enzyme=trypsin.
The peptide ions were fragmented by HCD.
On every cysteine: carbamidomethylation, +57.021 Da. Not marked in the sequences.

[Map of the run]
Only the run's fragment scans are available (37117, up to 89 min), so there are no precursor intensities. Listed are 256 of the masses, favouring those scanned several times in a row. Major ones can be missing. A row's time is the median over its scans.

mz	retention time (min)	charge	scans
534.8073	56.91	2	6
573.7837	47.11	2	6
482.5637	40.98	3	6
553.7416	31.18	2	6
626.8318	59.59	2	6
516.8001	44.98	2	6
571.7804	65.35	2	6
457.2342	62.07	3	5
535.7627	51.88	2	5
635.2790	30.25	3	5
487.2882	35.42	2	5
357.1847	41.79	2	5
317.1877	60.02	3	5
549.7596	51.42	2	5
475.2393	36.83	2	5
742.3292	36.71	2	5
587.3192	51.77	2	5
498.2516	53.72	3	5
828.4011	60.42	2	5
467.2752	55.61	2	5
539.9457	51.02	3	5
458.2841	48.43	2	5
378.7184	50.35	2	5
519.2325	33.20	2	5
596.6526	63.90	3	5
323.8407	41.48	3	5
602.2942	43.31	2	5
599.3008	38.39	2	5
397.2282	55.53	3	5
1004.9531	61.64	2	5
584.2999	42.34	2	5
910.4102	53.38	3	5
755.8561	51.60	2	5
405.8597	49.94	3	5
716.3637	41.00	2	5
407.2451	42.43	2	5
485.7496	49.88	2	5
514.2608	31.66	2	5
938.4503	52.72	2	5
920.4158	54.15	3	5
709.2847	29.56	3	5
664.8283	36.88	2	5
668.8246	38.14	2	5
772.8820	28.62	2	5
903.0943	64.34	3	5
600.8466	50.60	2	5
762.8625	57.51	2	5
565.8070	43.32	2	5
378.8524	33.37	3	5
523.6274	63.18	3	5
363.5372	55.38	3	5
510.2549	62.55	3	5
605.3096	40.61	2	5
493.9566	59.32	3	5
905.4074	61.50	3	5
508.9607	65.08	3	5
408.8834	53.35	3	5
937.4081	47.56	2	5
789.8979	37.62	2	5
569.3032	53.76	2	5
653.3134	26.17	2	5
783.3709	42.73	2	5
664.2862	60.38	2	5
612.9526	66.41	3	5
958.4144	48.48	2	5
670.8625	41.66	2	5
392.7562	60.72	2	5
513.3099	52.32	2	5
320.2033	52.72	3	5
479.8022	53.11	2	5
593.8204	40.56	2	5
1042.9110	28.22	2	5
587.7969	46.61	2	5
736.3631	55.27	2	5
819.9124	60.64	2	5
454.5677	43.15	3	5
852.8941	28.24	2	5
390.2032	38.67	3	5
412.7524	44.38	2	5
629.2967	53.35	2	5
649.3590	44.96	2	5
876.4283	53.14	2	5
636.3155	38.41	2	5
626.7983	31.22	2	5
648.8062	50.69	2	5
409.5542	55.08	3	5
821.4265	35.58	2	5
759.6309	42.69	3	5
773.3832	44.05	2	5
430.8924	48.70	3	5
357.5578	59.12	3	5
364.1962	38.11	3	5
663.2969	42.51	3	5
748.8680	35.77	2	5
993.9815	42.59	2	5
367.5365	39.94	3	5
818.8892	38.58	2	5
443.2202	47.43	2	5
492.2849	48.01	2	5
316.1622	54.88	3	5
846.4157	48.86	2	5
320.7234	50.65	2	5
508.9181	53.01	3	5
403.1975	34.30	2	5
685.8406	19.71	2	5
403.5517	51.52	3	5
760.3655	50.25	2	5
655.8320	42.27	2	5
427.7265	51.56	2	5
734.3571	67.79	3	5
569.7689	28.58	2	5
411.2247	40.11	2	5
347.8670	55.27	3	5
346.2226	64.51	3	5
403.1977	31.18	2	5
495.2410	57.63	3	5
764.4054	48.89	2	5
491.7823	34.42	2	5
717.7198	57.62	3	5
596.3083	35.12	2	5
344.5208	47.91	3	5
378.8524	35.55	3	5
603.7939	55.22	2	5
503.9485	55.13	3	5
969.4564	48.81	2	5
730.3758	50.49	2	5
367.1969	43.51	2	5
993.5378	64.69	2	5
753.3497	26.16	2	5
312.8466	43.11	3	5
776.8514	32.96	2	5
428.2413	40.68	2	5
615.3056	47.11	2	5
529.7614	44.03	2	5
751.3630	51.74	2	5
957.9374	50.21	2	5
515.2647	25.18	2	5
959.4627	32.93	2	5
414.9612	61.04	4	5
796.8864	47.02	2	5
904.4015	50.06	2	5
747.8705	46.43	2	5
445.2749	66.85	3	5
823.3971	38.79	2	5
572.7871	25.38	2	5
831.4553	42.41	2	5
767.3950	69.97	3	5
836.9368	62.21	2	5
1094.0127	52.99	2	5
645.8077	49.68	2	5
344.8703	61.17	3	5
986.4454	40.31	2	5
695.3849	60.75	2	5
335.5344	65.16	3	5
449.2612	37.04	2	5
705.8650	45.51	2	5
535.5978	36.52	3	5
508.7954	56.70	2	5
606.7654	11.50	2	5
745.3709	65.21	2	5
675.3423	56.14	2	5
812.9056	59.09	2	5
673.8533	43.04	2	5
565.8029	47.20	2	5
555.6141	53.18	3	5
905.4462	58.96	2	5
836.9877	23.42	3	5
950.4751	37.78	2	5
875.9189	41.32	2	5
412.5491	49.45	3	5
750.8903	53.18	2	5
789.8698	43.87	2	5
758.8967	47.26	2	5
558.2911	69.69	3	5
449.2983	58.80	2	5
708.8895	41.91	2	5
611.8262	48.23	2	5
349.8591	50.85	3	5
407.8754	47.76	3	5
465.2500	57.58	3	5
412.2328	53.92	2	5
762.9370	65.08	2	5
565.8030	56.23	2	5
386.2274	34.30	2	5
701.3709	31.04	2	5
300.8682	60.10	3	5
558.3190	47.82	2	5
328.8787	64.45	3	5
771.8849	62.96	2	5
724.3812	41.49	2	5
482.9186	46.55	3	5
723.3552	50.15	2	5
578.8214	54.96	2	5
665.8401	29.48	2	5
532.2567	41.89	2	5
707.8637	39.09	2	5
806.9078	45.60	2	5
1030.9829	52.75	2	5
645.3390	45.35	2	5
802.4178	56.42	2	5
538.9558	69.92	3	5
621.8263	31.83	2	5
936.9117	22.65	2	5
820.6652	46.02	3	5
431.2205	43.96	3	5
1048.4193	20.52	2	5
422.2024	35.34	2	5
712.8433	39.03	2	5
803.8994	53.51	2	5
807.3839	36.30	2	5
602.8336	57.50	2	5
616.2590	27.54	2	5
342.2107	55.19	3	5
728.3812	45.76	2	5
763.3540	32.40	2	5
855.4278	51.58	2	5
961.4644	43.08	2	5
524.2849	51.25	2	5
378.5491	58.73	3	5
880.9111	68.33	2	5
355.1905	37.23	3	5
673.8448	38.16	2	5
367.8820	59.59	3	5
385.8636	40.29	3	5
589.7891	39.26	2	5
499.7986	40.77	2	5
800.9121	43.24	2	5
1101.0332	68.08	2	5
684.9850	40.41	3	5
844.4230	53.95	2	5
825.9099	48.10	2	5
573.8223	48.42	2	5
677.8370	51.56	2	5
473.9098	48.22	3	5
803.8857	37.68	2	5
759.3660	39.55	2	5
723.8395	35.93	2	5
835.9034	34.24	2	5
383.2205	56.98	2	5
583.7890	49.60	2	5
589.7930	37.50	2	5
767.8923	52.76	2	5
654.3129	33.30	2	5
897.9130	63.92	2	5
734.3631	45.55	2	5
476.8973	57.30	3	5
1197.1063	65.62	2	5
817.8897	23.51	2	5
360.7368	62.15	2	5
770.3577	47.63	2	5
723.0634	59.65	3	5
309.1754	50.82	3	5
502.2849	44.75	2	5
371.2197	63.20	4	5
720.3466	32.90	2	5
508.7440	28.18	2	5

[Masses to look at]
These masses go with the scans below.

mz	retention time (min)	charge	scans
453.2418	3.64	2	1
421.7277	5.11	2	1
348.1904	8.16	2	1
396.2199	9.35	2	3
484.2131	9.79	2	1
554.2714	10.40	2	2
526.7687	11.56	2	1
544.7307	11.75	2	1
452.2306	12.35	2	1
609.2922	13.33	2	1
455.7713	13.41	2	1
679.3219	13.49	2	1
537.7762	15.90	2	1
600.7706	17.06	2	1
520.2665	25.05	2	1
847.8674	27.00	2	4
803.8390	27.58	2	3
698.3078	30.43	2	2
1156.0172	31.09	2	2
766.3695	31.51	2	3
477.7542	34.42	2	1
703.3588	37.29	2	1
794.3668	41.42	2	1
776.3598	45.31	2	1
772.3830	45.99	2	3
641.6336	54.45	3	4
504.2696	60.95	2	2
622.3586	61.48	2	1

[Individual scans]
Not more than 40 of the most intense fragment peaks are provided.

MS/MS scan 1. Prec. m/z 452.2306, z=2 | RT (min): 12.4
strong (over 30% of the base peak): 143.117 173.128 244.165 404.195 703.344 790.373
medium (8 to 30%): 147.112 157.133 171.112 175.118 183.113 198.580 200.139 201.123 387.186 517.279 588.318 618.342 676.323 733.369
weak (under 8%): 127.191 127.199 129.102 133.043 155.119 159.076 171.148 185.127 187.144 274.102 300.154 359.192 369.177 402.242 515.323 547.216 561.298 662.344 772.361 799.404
Assigned peaks:
  147.112 y1 +K
  244.165 y2 +P
  404.195 y3 +C
  517.279 y4 +I
  588.318 y5 +A
  703.344 y6 +D
  790.373 y7 +S
  201.123 b2 +IS
  387.186 b4 +DA
  129.102 y1-H2O
  772.361 y7-H2O
  183.113 b2-H2O
  369.177 b4-H2O
  173.128 a2
  359.192 a4
  157.133 AI-CO internal
  185.127 AI internal
  274.102 SDA internal
  300.154 DAI internal
  133.043 immonium C(cam)
What it could be:
- ISDAICPK [90%]

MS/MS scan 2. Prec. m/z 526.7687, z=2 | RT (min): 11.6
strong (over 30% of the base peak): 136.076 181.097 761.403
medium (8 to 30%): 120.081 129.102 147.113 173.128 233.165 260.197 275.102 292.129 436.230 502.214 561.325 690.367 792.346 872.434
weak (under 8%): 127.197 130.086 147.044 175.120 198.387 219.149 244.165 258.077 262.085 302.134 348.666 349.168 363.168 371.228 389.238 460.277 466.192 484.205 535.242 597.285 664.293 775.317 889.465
Assigned peaks:
  147.113 y1 +K
  260.197 y2 +L
  389.238 y3 +E
  460.277 y4 +A
  561.325 y5 +T
  690.367 y6 +E
  761.403 y7 +A
  889.465 y8 +Q
  292.129 b2 +YQ
  363.168 b3 +A
  664.293 b6 +ETA
  129.102 y1-H2O
  130.086 y1-NH3
  371.228 y3-H2O
  872.434 y8-NH3
  436.230 y8-H2O^2+
  275.102 b2-NH3
  775.317 b7-H2O
  302.134 AET internal
  136.076 immonium Y
What it could be:
- YQAETAELK [99%]

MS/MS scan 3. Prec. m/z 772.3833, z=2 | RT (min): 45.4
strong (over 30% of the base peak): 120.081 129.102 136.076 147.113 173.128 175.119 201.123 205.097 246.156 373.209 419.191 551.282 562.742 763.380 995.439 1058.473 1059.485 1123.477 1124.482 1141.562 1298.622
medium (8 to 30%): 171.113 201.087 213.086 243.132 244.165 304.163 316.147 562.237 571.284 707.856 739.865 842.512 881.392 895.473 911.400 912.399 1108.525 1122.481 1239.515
Assigned peaks:
  147.113 y1 +K
  551.282 y5
  881.392 y8 +TND
  995.439 y9 +N
  1108.525 y10 +L
  171.113 b2 +IG
  129.102 y1-H2O
  244.165 a3
  136.076 immonium Y
What it could be:
- IGTYLNTNDPYGSK as its M+1 isotope [90%]

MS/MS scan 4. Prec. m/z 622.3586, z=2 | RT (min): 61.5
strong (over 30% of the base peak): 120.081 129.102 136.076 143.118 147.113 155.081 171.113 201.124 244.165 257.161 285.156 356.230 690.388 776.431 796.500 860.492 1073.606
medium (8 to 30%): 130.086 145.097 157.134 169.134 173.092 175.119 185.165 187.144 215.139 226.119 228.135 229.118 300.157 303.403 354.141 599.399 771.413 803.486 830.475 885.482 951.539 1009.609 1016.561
Assigned peaks:
  147.113 y1 +K
  244.165 y2 +P
  690.388 y6
  860.492 y8 +GI
  1073.606 y11 +GGV
  171.113 b2 +VA
  228.135 b3 +G
  285.156 b4 +G
  129.102 y1-H2O
  130.086 y1-NH3
  1009.609 y11-CH4SO
  143.118 a2
  257.161 a4
What it could be:
- VAGGVGISVM(ox)LPK [99%]

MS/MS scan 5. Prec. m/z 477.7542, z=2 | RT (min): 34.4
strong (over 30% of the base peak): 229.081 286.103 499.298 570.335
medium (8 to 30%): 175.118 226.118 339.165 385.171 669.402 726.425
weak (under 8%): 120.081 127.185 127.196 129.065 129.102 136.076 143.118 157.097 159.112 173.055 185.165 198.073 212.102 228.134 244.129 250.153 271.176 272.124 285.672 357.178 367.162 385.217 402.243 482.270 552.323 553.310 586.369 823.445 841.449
Assigned peaks:
  175.118 y1 +R
  402.243 y3 +NL
  499.298 y4 +P
  250.153 y4^2+
  570.335 y5 +A
  285.672 y5^2+
  669.402 y6 +V
  726.425 y7 +G
  841.449 y8 +D
  229.081 b2 +(ac)-AD
  286.103 b3 +G
  385.171 b4 +V
  271.176 y2-NH3
  385.217 y3-NH3
  482.270 y4-NH3
  553.310 y5-NH3
  823.445 y8-H2O
  367.162 b4-H2O
  357.178 a4
  129.102 GV-CO internal
  157.097 GV internal
  173.055 DG internal
  212.102 PN internal
  228.134 NL internal
  272.124 DGV internal
What it could be:
- (ac)-ADGVAPNLR [99%]

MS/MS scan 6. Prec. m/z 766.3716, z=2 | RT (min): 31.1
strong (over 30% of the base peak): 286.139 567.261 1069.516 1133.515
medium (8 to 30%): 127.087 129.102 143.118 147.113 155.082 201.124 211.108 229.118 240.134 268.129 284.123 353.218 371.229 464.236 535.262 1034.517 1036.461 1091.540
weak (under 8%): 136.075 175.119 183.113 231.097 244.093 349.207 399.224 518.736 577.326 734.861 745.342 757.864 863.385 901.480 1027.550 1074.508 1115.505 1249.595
Assigned peaks:
  147.113 y1 +K
  1036.461 y9
  518.736 y9^2+
  1133.515 y10 +P
  567.261 y10^2+
  229.118 b2 +EV
  286.139 b3 +G
  399.224 b4 +I
  129.102 y1-H2O
  1069.516 y10-CH4SO
  1115.505 y10-H2O
  535.262 y10-CH4SO^2+
  211.108 b2-H2O
  268.129 b3-H2O
  201.124 a2
  371.229 a4
  231.097 ET internal
What it could be:
- EVGIPPEQSM(ox)ETAK [90%]

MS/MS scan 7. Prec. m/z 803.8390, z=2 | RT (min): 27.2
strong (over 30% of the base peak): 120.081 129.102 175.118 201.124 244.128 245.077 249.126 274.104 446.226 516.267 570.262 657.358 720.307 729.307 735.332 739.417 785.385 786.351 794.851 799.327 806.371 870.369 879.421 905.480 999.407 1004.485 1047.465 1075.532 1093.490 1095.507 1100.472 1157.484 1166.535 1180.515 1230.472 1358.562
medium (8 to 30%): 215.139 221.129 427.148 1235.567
Assigned peaks:
  175.118 y1 +R
  799.327 y6
  870.369 y7 +A
  999.407 y8 +E
  1100.472 y9 +T
  1157.484 y10 +G
  1358.562 y12 +NS
  249.126 b2 +FT
  735.332 y6-CH4SO
  806.371 y7-CH4SO
  1093.490 y10-CH4SO
  1180.515 y11-CH4SO
  221.129 a2
  794.851 prec-H2O^2+
  120.081 immonium F
What it could be:
- FTNSGTEACM(ox)GM(ox)LR [99%]
Probably mixed in: SADVCASSCNLAKPQ (2+), giving b3 274.104, y9 1004.485, y10 1075.532, y11 1235.567

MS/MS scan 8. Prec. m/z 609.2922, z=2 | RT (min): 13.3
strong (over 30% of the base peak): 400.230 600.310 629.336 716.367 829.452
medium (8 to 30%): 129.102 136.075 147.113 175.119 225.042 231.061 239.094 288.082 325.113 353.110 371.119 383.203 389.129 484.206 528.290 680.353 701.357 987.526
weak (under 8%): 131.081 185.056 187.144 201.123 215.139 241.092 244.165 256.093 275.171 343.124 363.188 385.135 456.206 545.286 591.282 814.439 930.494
Assigned peaks:
  175.119 y1 +R
  400.230 y4 +PGA
  528.290 y5 +Q
  629.336 y6 +T
  716.367 y7 +S
  829.452 y8 +L
  930.494 y9 +T
  987.526 y10 +G
  231.061 b2 +DD
  288.082 b3 +G
  389.129 b4 +T
  383.203 y4-NH3
  371.119 b4-H2O
  484.206 b5-H2O
  187.144 TL-CO internal
  201.123 LS internal
  215.139 TL internal
What it could be:
- DDGTLSTQPGAR [99%]

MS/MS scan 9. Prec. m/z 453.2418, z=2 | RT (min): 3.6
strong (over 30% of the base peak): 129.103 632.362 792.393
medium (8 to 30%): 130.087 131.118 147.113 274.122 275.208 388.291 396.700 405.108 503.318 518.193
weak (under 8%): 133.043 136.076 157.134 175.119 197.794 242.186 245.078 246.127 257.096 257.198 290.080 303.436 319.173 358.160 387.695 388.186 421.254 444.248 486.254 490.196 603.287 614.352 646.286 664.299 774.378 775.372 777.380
Assigned peaks:
  147.113 y1 +K
  275.208 y2 +K
  388.291 y3 +L
  503.318 y4 +D
  632.362 y5 +E
  792.393 y6 +C
  396.700 y6^2+
  274.122 b2 +IC
  518.193 b4 +ED
  129.103 y1-H2O
  130.087 y1-NH3
  257.198 y2-H2O
  614.352 y5-H2O
  774.378 y6-H2O
  775.372 y6-NH3
  387.695 y6-H2O^2+
  388.186 y6-NH3^2+
  246.127 a2
  490.196 a4
  242.186 LK internal
  245.078 ED internal
  290.080 CE internal
  358.160 EDL internal
  405.108 CED internal
  486.254 EDLK internal
  133.043 immonium C(cam)
What it could be:
- ICEDLKK [99%]

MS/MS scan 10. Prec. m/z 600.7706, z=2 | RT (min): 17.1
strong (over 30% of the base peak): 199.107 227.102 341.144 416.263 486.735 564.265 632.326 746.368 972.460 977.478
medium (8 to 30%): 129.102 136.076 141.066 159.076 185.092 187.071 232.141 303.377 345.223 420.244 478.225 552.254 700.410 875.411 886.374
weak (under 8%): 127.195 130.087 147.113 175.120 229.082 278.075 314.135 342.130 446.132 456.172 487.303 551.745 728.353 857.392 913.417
Assigned peaks:
  147.113 y1 +K
  420.244 y4 +TTA
  632.326 y6 +PD
  746.368 y7 +N
  875.411 y8 +E
  972.460 y9 +P
  486.735 y9^2+
  229.082 b2 +(ac)-AD
  129.102 y1-H2O
  130.087 y1-NH3
  728.353 y7-H2O
  857.392 y8-H2O
  478.225 y9-NH3^2+
  199.107 PE-CO internal
  227.102 PE internal
  314.135 PDT internal
  341.144 PEN internal
  342.130 DPE internal
  456.172 DPEN internal
What it could be:
- (ac)-ADPENPDTTAK [99%]

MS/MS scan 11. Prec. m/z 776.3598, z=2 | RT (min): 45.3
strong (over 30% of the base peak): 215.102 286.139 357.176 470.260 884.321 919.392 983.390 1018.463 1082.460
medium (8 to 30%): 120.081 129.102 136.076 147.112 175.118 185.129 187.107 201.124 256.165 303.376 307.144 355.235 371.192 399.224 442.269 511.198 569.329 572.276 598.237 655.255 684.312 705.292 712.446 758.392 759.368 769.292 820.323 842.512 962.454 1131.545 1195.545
Assigned peaks:
  147.112 y1 +K
  307.144 y2 +C
  511.198 y4 +GM(ox)
  655.255 y6 +GS
  769.292 y7 +N
  884.321 y8 +D
  983.390 y9 +V
  1082.460 y10 +V
  1195.545 y11 +L
  215.102 b2 +DV
  286.139 b3 +A
  357.176 b4 +A
  470.260 b5 +L
  569.329 b6 +V
  129.102 y1-H2O
  820.323 y8-CH4SO
  919.392 y9-CH4SO
  1018.463 y10-CH4SO
  1131.545 y11-CH4SO
  187.107 a2
  185.129 AL internal
  256.165 AAL internal
  355.235 VAAL internal
What it could be:
- DVAALVVDNGSGM(ox)CK [99%]

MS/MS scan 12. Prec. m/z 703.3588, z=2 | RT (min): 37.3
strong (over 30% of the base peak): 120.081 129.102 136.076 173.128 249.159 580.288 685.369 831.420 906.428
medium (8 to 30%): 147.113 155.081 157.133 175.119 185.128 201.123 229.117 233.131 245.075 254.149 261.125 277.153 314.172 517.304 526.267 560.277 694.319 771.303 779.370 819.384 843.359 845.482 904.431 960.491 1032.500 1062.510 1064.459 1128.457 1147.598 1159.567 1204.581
Assigned peaks:
  147.113 y1 +K
  560.277 y5
  906.428 y9
  1062.510 y11 +GV
  1159.567 y12 +P
  580.288 y12^2+
  129.102 y1-H2O
  120.081 immonium F
What it could be:
- VFPGVSSTAGQNNK [90%]

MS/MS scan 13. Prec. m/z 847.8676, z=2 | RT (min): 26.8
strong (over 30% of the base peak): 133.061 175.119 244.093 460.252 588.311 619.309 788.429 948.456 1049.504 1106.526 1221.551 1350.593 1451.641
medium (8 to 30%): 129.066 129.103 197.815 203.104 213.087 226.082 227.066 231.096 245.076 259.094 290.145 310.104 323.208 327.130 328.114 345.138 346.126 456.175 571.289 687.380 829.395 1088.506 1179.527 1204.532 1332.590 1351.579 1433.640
Assigned peaks:
  175.119 y1 +R
  290.145 y2 +D
  460.252 y4 +GL
  588.311 y5 +Q
  687.380 y6 +V
  788.429 y7 +T
  948.456 y8 +C
  1049.504 y9 +T
  1106.526 y10 +G
  1221.551 y11 +D
  1350.593 y12 +E
  1451.641 y13 +T
  244.093 b2 +DQ
  345.138 b3 +T
  571.289 y5-NH3
  1088.506 y10-H2O
  1204.532 y11-NH3
  1332.590 y12-H2O
  1433.640 y13-H2O
  226.082 b2-H2O
  227.066 b2-NH3
  327.130 b3-H2O
  328.114 b3-NH3
  456.175 b4-H2O
  203.104 TE-CO internal
  213.087 TE-H2O internal
  231.096 TE internal
  245.076 ED internal
  346.126 TED internal
What it could be:
- DQTEDGTCTVQGLDR [99%]

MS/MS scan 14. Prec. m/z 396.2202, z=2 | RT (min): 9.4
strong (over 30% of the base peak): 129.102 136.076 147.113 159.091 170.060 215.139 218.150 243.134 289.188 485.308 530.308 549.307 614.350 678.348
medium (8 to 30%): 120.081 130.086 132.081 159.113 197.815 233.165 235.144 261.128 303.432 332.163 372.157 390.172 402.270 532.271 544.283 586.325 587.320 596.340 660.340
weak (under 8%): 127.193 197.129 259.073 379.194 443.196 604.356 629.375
Assigned peaks:
  147.113 y1 +K
  218.150 y2 +A
  289.188 y3 +A
  402.270 y4 +L
  549.307 y5 +M(ox)
  678.348 y6 +E
  243.134 b2 +LE
  390.172 b3 +M(ox)
  129.102 y1-H2O
  130.086 y1-NH3
  485.308 y5-CH4SO
  614.350 y6-CH4SO
  660.340 y6-H2O
  372.157 b3-H2O
  215.139 a2
  261.128 M(ox)L internal
  332.163 M(ox)LA internal
What it could be:
- LEM(ox)LAAK [99%]

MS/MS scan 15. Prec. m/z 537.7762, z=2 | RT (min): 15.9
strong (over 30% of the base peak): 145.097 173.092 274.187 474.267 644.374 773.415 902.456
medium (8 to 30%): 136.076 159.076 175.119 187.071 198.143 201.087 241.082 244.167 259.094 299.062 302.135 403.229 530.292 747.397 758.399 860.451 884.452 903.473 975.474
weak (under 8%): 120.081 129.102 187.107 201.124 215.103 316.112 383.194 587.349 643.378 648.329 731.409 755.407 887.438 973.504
Assigned peaks:
  175.119 y1 +R
  274.187 y2 +V
  403.229 y3 +E
  474.267 y4 +A
  587.349 y5 +L
  644.374 y6 +G
  773.415 y7 +E
  902.456 y8 +E
  973.504 y9 +A
  173.092 b2 +TA
  302.135 b3 +E
  755.407 y7-H2O
  884.452 y8-H2O
  145.097 a2
  159.076 EG-CO internal
  187.071 EG internal
  201.087 AE internal
  241.082 EE-H2O internal
  259.094 EE internal
  316.112 EEG internal
What it could be:
- TAEEGLAEVR [99%]

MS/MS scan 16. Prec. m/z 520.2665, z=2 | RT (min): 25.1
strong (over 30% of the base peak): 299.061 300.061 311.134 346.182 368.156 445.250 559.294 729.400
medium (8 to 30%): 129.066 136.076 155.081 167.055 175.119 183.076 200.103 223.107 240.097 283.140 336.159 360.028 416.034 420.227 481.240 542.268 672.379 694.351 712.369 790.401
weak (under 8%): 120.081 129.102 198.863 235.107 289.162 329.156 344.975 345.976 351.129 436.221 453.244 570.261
Assigned peaks:
  175.119 y1 +R
  289.162 y2 +N
  346.182 y3 +G
  445.250 y4 +V
  559.294 y5 +N
  672.379 y6 +L
  729.400 y7 +G
  183.076 b2 +(pyro)-QA
  311.134 b3 +Q
  368.156 b4 +G
  481.240 b5 +L
  694.351 b7 +NV
  329.156 y3-NH3
  542.268 y5-NH3
  712.369 y7-NH3
  351.129 b4-NH3
  155.081 a2
  283.140 a3
  453.244 a5
  200.103 AQ internal
What it could be:
- (pyro)-QAQGLNVGNR [99%]

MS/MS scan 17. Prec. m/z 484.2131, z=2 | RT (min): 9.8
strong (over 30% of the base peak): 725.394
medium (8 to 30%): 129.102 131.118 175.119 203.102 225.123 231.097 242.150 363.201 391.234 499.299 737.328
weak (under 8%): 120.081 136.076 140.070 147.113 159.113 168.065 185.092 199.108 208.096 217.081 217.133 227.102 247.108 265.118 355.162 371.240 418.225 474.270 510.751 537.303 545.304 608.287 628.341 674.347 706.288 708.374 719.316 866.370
Assigned peaks:
  147.113 y1 +K
  391.234 y3 +PF
  608.287 y5 +GC
  737.328 y6 +E
  866.370 y7 +E
  231.097 b2 +TE
  129.102 y1-H2O
  719.316 y6-H2O
  203.102 a2
  120.081 immonium F
What it could be:
- TEEGCPFK [99%]

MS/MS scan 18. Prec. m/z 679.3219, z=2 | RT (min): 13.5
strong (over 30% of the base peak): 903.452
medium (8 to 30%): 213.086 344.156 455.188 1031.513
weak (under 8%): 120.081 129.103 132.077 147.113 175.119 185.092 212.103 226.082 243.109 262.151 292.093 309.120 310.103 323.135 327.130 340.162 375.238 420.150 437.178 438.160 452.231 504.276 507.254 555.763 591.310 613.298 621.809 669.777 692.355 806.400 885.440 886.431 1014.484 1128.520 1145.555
Assigned peaks:
  175.119 y1 +R
  262.151 y2 +S
  375.238 y3 +I
  504.276 y4 +E
  591.310 y5 +S
  692.355 y6 +T
  806.400 y7 +N
  903.452 y8 +P
  452.231 y8^2+
  1031.513 y9 +Q
  1145.555 y10 +N
  621.809 y11^2+ +P
  213.086 b2 +DP
  327.130 b3 +N
  455.188 b4 +Q
  885.440 y8-H2O
  886.431 y8-NH3
  1014.484 y9-NH3
  507.254 y9-H2O^2+
  1128.520 y10-NH3
  613.298 y11-NH3^2+
  309.120 b3-H2O
  310.103 b3-NH3
  437.178 b4-H2O
  438.160 b4-NH3
  185.092 a2
  212.103 PN internal
  243.109 NQ internal
  340.162 PNQ internal
What it could be:
- DPNQPNTSEISR [99%]

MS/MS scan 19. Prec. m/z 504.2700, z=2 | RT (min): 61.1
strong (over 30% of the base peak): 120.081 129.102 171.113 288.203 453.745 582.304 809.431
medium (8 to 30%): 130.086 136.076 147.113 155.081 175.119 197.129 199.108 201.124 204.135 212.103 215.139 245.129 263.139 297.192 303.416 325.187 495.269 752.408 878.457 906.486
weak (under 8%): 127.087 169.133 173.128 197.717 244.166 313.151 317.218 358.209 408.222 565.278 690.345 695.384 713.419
Assigned peaks:
  175.119 y1 +R
  582.304 y4 +PFY
  695.384 y5 +L
  752.408 y6 +G
  809.431 y7 +G
  906.486 y8 +P
  453.745 y8^2+
  199.108 b2 +TP
  313.151 b4 +GG
  565.278 y4-NH3
  408.222 b5-H2O
  171.113 a2
  495.269 prec-H2O^2+
  127.087 PG-CO internal
  155.081 PG internal
  212.103 PGG internal
  245.129 PF internal
  325.187 PGGL internal
  120.081 immonium F
  136.076 immonium Y
What it could be:
- TPGGLPFYR [99%]

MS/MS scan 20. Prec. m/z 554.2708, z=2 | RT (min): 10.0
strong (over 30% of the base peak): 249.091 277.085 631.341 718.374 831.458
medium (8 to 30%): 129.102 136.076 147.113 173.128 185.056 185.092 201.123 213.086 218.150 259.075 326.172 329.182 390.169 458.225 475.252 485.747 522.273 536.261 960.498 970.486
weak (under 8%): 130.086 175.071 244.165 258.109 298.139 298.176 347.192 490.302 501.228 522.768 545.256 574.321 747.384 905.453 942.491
Assigned peaks:
  147.113 y1 +K
  218.150 y2 +A
  347.192 y3 +E
  475.252 y4 +Q
  574.321 y5 +V
  631.341 y6 +G
  718.374 y7 +S
  831.458 y8 +L
  960.498 y9 +E
  277.085 b2 +M(ox)E
  390.169 b3 +L
  129.102 y1-H2O
  130.086 y1-NH3
  201.123 y2-NH3
  329.182 y3-H2O
  458.225 y4-NH3
  942.491 y9-H2O
  213.086 b2-CH4SO
  259.075 b2-H2O
  326.172 b3-CH4SO
  249.091 a2
  522.273 prec-CH4SO^2+
  258.109 QE internal
What it could be:
- M(ox)ELSGVQEAK [99%]

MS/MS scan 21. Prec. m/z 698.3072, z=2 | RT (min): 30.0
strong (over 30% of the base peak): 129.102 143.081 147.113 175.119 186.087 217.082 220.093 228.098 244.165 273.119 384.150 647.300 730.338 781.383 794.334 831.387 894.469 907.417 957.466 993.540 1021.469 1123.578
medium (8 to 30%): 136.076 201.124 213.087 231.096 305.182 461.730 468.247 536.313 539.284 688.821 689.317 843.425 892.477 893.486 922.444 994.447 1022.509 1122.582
Assigned peaks:
  175.119 y1 +R
  647.300 y5
  794.334 y6 +M(ox)
  907.417 y7 +I
  1021.469 y8 +N
  730.338 y6-CH4SO
  843.425 y7-CH4SO
  957.466 y8-CH4SO
  228.098 b3-H2O
What it could be:
- GSTENIM(ox)DDIER [90%]

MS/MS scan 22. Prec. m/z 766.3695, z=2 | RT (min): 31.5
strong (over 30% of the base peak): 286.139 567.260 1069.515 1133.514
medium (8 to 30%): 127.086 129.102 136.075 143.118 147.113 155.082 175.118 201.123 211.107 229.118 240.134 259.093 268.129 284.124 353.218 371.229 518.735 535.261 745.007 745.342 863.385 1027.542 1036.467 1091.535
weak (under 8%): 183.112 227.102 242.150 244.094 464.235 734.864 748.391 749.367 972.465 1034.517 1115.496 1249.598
Same precursor as scan 6 and at about the same time. Shared peaks include scan 6's b2, b3, y1, y9, y9^2+, y10 and y10^2+.
Assigned peaks:
  147.113 y1 +K
  1036.467 y9
  518.735 y9^2+
  1133.514 y10 +P
  567.260 y10^2+
  229.118 b2 +EV
  286.139 b3 +G
  129.102 y1-H2O
  972.465 y9-CH4SO
  1069.515 y10-CH4SO
  1115.496 y10-H2O
  535.261 y10-CH4SO^2+
  211.107 b2-H2O
  268.129 b3-H2O
  201.123 a2
  227.102 PE internal
What it could be:
- EVGIPPEQSM(ox)ETAK [90%]

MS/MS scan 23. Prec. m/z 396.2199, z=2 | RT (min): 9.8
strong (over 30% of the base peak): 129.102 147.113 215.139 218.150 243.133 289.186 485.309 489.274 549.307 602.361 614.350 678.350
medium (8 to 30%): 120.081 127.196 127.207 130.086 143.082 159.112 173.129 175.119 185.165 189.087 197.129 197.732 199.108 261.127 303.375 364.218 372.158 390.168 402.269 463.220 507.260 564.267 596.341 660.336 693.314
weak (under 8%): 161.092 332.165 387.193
Same precursor as scan 14 and at about the same time. The peaks in common include that scan's b2, b3, y1, y2, y3, y4, y5 and y6.
Assigned peaks:
  147.113 y1 +K
  218.150 y2 +A
  289.186 y3 +A
  402.269 y4 +L
  549.307 y5 +M(ox)
  678.350 y6 +E
  243.133 b2 +LE
  390.168 b3 +M(ox)
  129.102 y1-H2O
  130.086 y1-NH3
  485.309 y5-CH4SO
  614.350 y6-CH4SO
  660.336 y6-H2O
  372.158 b3-H2O
  215.139 a2
  364.218 prec-CH4SO^2+
  143.082 AA internal
  261.127 M(ox)L internal
  332.165 M(ox)LA internal
What it could be:
- LEM(ox)LAAK [99%]

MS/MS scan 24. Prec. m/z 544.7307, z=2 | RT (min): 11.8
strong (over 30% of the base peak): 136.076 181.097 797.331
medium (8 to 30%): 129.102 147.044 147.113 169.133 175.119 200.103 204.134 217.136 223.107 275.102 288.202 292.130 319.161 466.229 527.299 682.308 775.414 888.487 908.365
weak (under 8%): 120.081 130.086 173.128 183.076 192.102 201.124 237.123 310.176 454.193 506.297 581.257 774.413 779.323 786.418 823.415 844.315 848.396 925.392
Assigned peaks:
  147.113 y1 +K
  204.134 y2 +G
  319.161 y3 +D
  466.229 y4 +F
  581.257 y5 +D
  682.308 y6 +T
  797.331 y7 +D
  925.392 y8 +Q
  292.130 b2 +YQ
  129.102 y1-H2O
  130.086 y1-NH3
  779.323 y7-H2O
  908.365 y8-NH3
  454.193 y8-H2O^2+
  275.102 b2-NH3
  120.081 immonium F
  136.076 immonium Y
What it could be:
- YQDTDFDGK [99%]

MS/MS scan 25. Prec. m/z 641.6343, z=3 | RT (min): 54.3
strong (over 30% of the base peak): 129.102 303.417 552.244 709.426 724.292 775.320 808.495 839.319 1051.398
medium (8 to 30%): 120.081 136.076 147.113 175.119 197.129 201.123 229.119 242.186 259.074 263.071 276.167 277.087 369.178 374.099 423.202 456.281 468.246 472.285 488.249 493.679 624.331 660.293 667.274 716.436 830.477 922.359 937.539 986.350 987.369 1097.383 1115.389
Assigned peaks:
  175.119 y1 +R
  276.167 y2 +T
  423.202 y3 +M(ox)
  552.244 y4 +E
  667.274 y5 +D
  724.292 y6 +G
  839.319 y7 +D
  986.350 y8 +M(ox)
  493.679 y8^2+
  1115.389 y9 +E
  242.186 b2 +IK
  456.281 b4 +VD
  709.426 b7 +GPV
  808.495 b8 +V
  937.539 b9 +E
  488.249 y4-CH4SO
  660.293 y6-CH4SO
  775.320 y7-CH4SO
  922.359 y8-CH4SO
  1051.398 y9-CH4SO
  1097.383 y9-H2O
  197.129 PV internal
  201.123 VE-CO internal
  229.119 VE internal
  259.074 EM(ox)-H2O internal
  263.071 M(ox)D internal
  277.087 EM(ox) internal
  369.178 VDGP internal
What it could be:
- IKVDGPVVEM(ox)DGDEM(ox)TR [98%]

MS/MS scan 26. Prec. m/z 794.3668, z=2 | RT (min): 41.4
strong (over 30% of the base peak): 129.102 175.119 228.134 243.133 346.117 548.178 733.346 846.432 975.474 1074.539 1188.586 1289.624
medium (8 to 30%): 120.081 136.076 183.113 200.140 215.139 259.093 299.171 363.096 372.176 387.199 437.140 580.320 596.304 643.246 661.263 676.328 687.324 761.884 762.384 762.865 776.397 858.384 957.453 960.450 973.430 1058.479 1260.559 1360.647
Assigned peaks:
  175.119 y1 +R
  960.450 y8
What it could be:
- TPADELDLANQEDR as its M+1 isotope [40%]
- KPRCGMADPVEDGR [10%]
- another sequence or form [50%]

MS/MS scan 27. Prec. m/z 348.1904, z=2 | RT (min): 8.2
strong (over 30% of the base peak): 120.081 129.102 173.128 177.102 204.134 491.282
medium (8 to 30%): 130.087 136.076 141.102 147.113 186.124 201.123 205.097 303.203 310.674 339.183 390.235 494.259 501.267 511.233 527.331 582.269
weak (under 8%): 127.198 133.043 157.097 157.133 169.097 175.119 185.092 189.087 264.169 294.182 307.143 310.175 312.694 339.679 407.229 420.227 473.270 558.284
Assigned peaks:
  147.113 y1 +K
  204.134 y2 +G
  303.203 y3 +V
  390.235 y4 +S
  491.282 y5 +T
  205.097 b2 +GF
  129.102 y1-H2O
  130.087 y1-NH3
  186.124 y2-H2O
  473.270 y5-H2O
  310.674 y6-H2O^2+
  177.102 a2
  339.183 prec-H2O^2+
  339.679 prec-NH3^2+
  157.097 VG internal
  189.087 TS internal
  120.081 immonium F
What it could be:
- GFTSVGK [99%]

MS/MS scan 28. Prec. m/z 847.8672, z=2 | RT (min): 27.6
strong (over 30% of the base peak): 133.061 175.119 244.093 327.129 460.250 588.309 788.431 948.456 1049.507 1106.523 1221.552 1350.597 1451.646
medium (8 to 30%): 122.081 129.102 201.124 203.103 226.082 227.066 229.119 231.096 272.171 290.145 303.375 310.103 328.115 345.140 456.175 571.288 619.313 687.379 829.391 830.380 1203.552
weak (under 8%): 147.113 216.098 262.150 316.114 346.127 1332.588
Same precursor as scan 13. Shared peaks include scan 13's y6, y7, y8, y9, y10, y11, y12 and y13.
Assigned peaks:
  175.119 y1 +R
  290.145 y2 +D
  460.250 y4 +GL
  588.309 y5 +Q
  687.379 y6 +V
  788.431 y7 +T
  948.456 y8 +C
  1049.507 y9 +T
  1106.523 y10 +G
  1221.552 y11 +D
  1350.597 y12 +E
  1451.646 y13 +T
  244.093 b2 +DQ
  345.140 b3 +T
  571.288 y5-NH3
  1203.552 y11-H2O
  1332.588 y12-H2O
  226.082 b2-H2O
  227.066 b2-NH3
  327.129 b3-H2O
  328.115 b3-NH3
  456.175 b4-H2O
  216.098 a2
  201.124 TV internal
  203.103 TE-CO internal
  229.119 LD internal
  231.096 TE internal
  346.127 TED internal
What it could be:
- DQTEDGTCTVQGLDR [99%]

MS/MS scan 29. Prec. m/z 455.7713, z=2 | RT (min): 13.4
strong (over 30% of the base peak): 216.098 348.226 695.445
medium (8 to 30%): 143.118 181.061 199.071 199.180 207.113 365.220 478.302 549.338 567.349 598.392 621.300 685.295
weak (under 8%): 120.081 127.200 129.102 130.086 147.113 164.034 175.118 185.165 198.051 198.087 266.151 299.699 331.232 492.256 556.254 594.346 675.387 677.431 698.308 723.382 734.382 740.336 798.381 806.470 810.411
Assigned peaks:
  147.113 y1 +K
  331.232 y3 +LA
  598.392 y6 +PAV
  299.699 y6^2+
  695.445 y7 +P
  348.226 y7^2+
  216.098 b2 +SQ
  129.102 y1-H2O
  130.086 y1-NH3
  806.470 y8-NH3
  198.087 b2-H2O
  199.071 b2-NH3
  675.387 b7-H2O
  266.151 PPA internal
  365.220 PPAV internal
  478.302 PPAVL internal
  549.338 PPAVLA internal
What it could be:
- SQPPAVLAK [75%]
- another sequence or form [25%]

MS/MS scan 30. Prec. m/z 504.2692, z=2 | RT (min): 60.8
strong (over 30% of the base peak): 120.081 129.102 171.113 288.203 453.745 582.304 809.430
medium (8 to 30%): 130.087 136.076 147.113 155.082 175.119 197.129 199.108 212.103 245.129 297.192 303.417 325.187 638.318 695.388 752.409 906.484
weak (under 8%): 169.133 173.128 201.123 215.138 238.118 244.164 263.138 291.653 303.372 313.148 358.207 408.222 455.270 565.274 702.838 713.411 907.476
The same precursor as scan 19 and at about the same time. Shared peaks include scan 19's b4, y1, y4, y5, y6, y7, y8 and y8^2+.
Assigned peaks:
  175.119 y1 +R
  582.304 y4 +PFY
  291.653 y4^2+
  695.388 y5 +L
  752.409 y6 +G
  809.430 y7 +G
  906.484 y8 +P
  453.745 y8^2+
  199.108 b2 +TP
  313.148 b4 +GG
  565.274 y4-NH3
  238.118 b3-H2O
  408.222 b5-H2O
  171.113 a2
  155.082 PG internal
  212.103 PGG internal
  245.129 PF internal
  325.187 PGGL internal
  120.081 immonium F
  136.076 immonium Y
What it could be:
- TPGGLPFYR [99%]

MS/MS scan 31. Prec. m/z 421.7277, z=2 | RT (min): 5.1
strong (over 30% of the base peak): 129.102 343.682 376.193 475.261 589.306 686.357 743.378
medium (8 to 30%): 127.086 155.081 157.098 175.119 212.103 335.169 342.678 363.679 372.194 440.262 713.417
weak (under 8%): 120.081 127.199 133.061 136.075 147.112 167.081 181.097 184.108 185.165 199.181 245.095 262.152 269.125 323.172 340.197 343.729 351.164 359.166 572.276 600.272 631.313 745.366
Assigned peaks:
  175.119 y1 +R
  262.152 y2 +S
  376.193 y3 +N
  475.261 y4 +V
  589.306 y5 +N
  686.357 y6 +P
  343.682 y6^2+
  743.378 y7 +G
  372.194 y7^2+
  157.098 b2 +VG
  359.166 y3-NH3
  572.276 y5-NH3
  335.169 y6-NH3^2+
  363.679 y7-NH3^2+
  351.164 b4-NH3
  129.102 a2
  127.086 GP-CO internal
  155.081 GP internal
  184.108 PN-CO internal
  212.103 PN internal
  269.125 GPN internal
What it could be:
- VGPNVNSR [99%]

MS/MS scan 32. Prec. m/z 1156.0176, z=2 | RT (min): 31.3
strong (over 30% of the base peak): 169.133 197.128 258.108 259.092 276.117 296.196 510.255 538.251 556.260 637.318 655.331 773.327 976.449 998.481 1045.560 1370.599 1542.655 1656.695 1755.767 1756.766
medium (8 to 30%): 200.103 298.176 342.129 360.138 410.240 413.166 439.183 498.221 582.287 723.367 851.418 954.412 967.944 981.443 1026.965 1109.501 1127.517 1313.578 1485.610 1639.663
Assigned peaks:
  276.117 y2 +QE
  773.327 y7
  998.481 y9 +PK
  1127.517 y10 +E
  1313.578 y12 +GE
  1370.599 y13 +G
  1485.610 y14 +D
  1542.655 y15 +G
  1656.695 y16 +N
  1755.767 y17 +V
  976.449 y19^2+ +PV
  1026.965 y20^2+ +T
  259.092 b2 +EE
  360.138 b3 +T
  556.260 b5 +PV
  655.331 b6 +V
  258.108 y2-H2O
  981.443 y9-NH3
  1109.501 y10-H2O
  1639.663 y16-NH3
  967.944 y19-NH3^2+
  342.129 b3-H2O
  439.183 b4-H2O
  538.251 b5-H2O
  637.318 b6-H2O
  169.133 PV-CO internal
  197.128 PV internal
  200.103 AQ internal
  296.196 PVV internal
  298.176 TPV internal
  410.240 PVVN internal
  413.166 GEEP internal
  498.221 PEEAA internal
  582.287 PVVNGD internal
  1756.766 y17 13C
What it could be:
- EETPVVNGDGGEEPKPEEAAQE [99%]

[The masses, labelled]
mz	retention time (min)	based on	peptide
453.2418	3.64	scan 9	ICEDLKK
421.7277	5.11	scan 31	VGPNVNSR
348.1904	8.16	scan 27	GFTSVGK
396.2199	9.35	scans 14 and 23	LEM(ox)LAAK
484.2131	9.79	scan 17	TEEGCPFK
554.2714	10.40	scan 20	M(ox)ELSGVQEAK
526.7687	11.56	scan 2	YQAETAELK
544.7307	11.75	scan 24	YQDTDFDGK
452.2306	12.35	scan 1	ISDAICPK
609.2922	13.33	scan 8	DDGTLSTQPGAR
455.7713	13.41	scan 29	SQPPAVLAK (uncertain)
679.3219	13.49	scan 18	DPNQPNTSEISR
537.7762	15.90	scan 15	TAEEGLAEVR
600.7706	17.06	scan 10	(ac)-ADPENPDTTAK
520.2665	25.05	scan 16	(pyro)-QAQGLNVGNR
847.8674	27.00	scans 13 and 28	DQTEDGTCTVQGLDR
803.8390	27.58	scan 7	FTNSGTEACM(ox)GM(ox)LR
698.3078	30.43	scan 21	GSTENIM(ox)DDIER
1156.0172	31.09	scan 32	EETPVVNGDGGEEPKPEEAAQE
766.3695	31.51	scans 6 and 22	EVGIPPEQSM(ox)ETAK
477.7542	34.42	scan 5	(ac)-ADGVAPNLR
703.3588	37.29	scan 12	VFPGVSSTAGQNNK
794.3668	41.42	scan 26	TPADELDLANQEDR as its M+1 isotope (only a guess)
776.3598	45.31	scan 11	DVAALVVDNGSGM(ox)CK
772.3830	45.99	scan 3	IGTYLNTNDPYGSK as its M+1 isotope
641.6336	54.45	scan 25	IKVDGPVVEM(ox)DGDEM(ox)TR
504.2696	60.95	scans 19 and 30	TPGGLPFYR
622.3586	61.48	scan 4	VAGGVGISVM(ox)LPK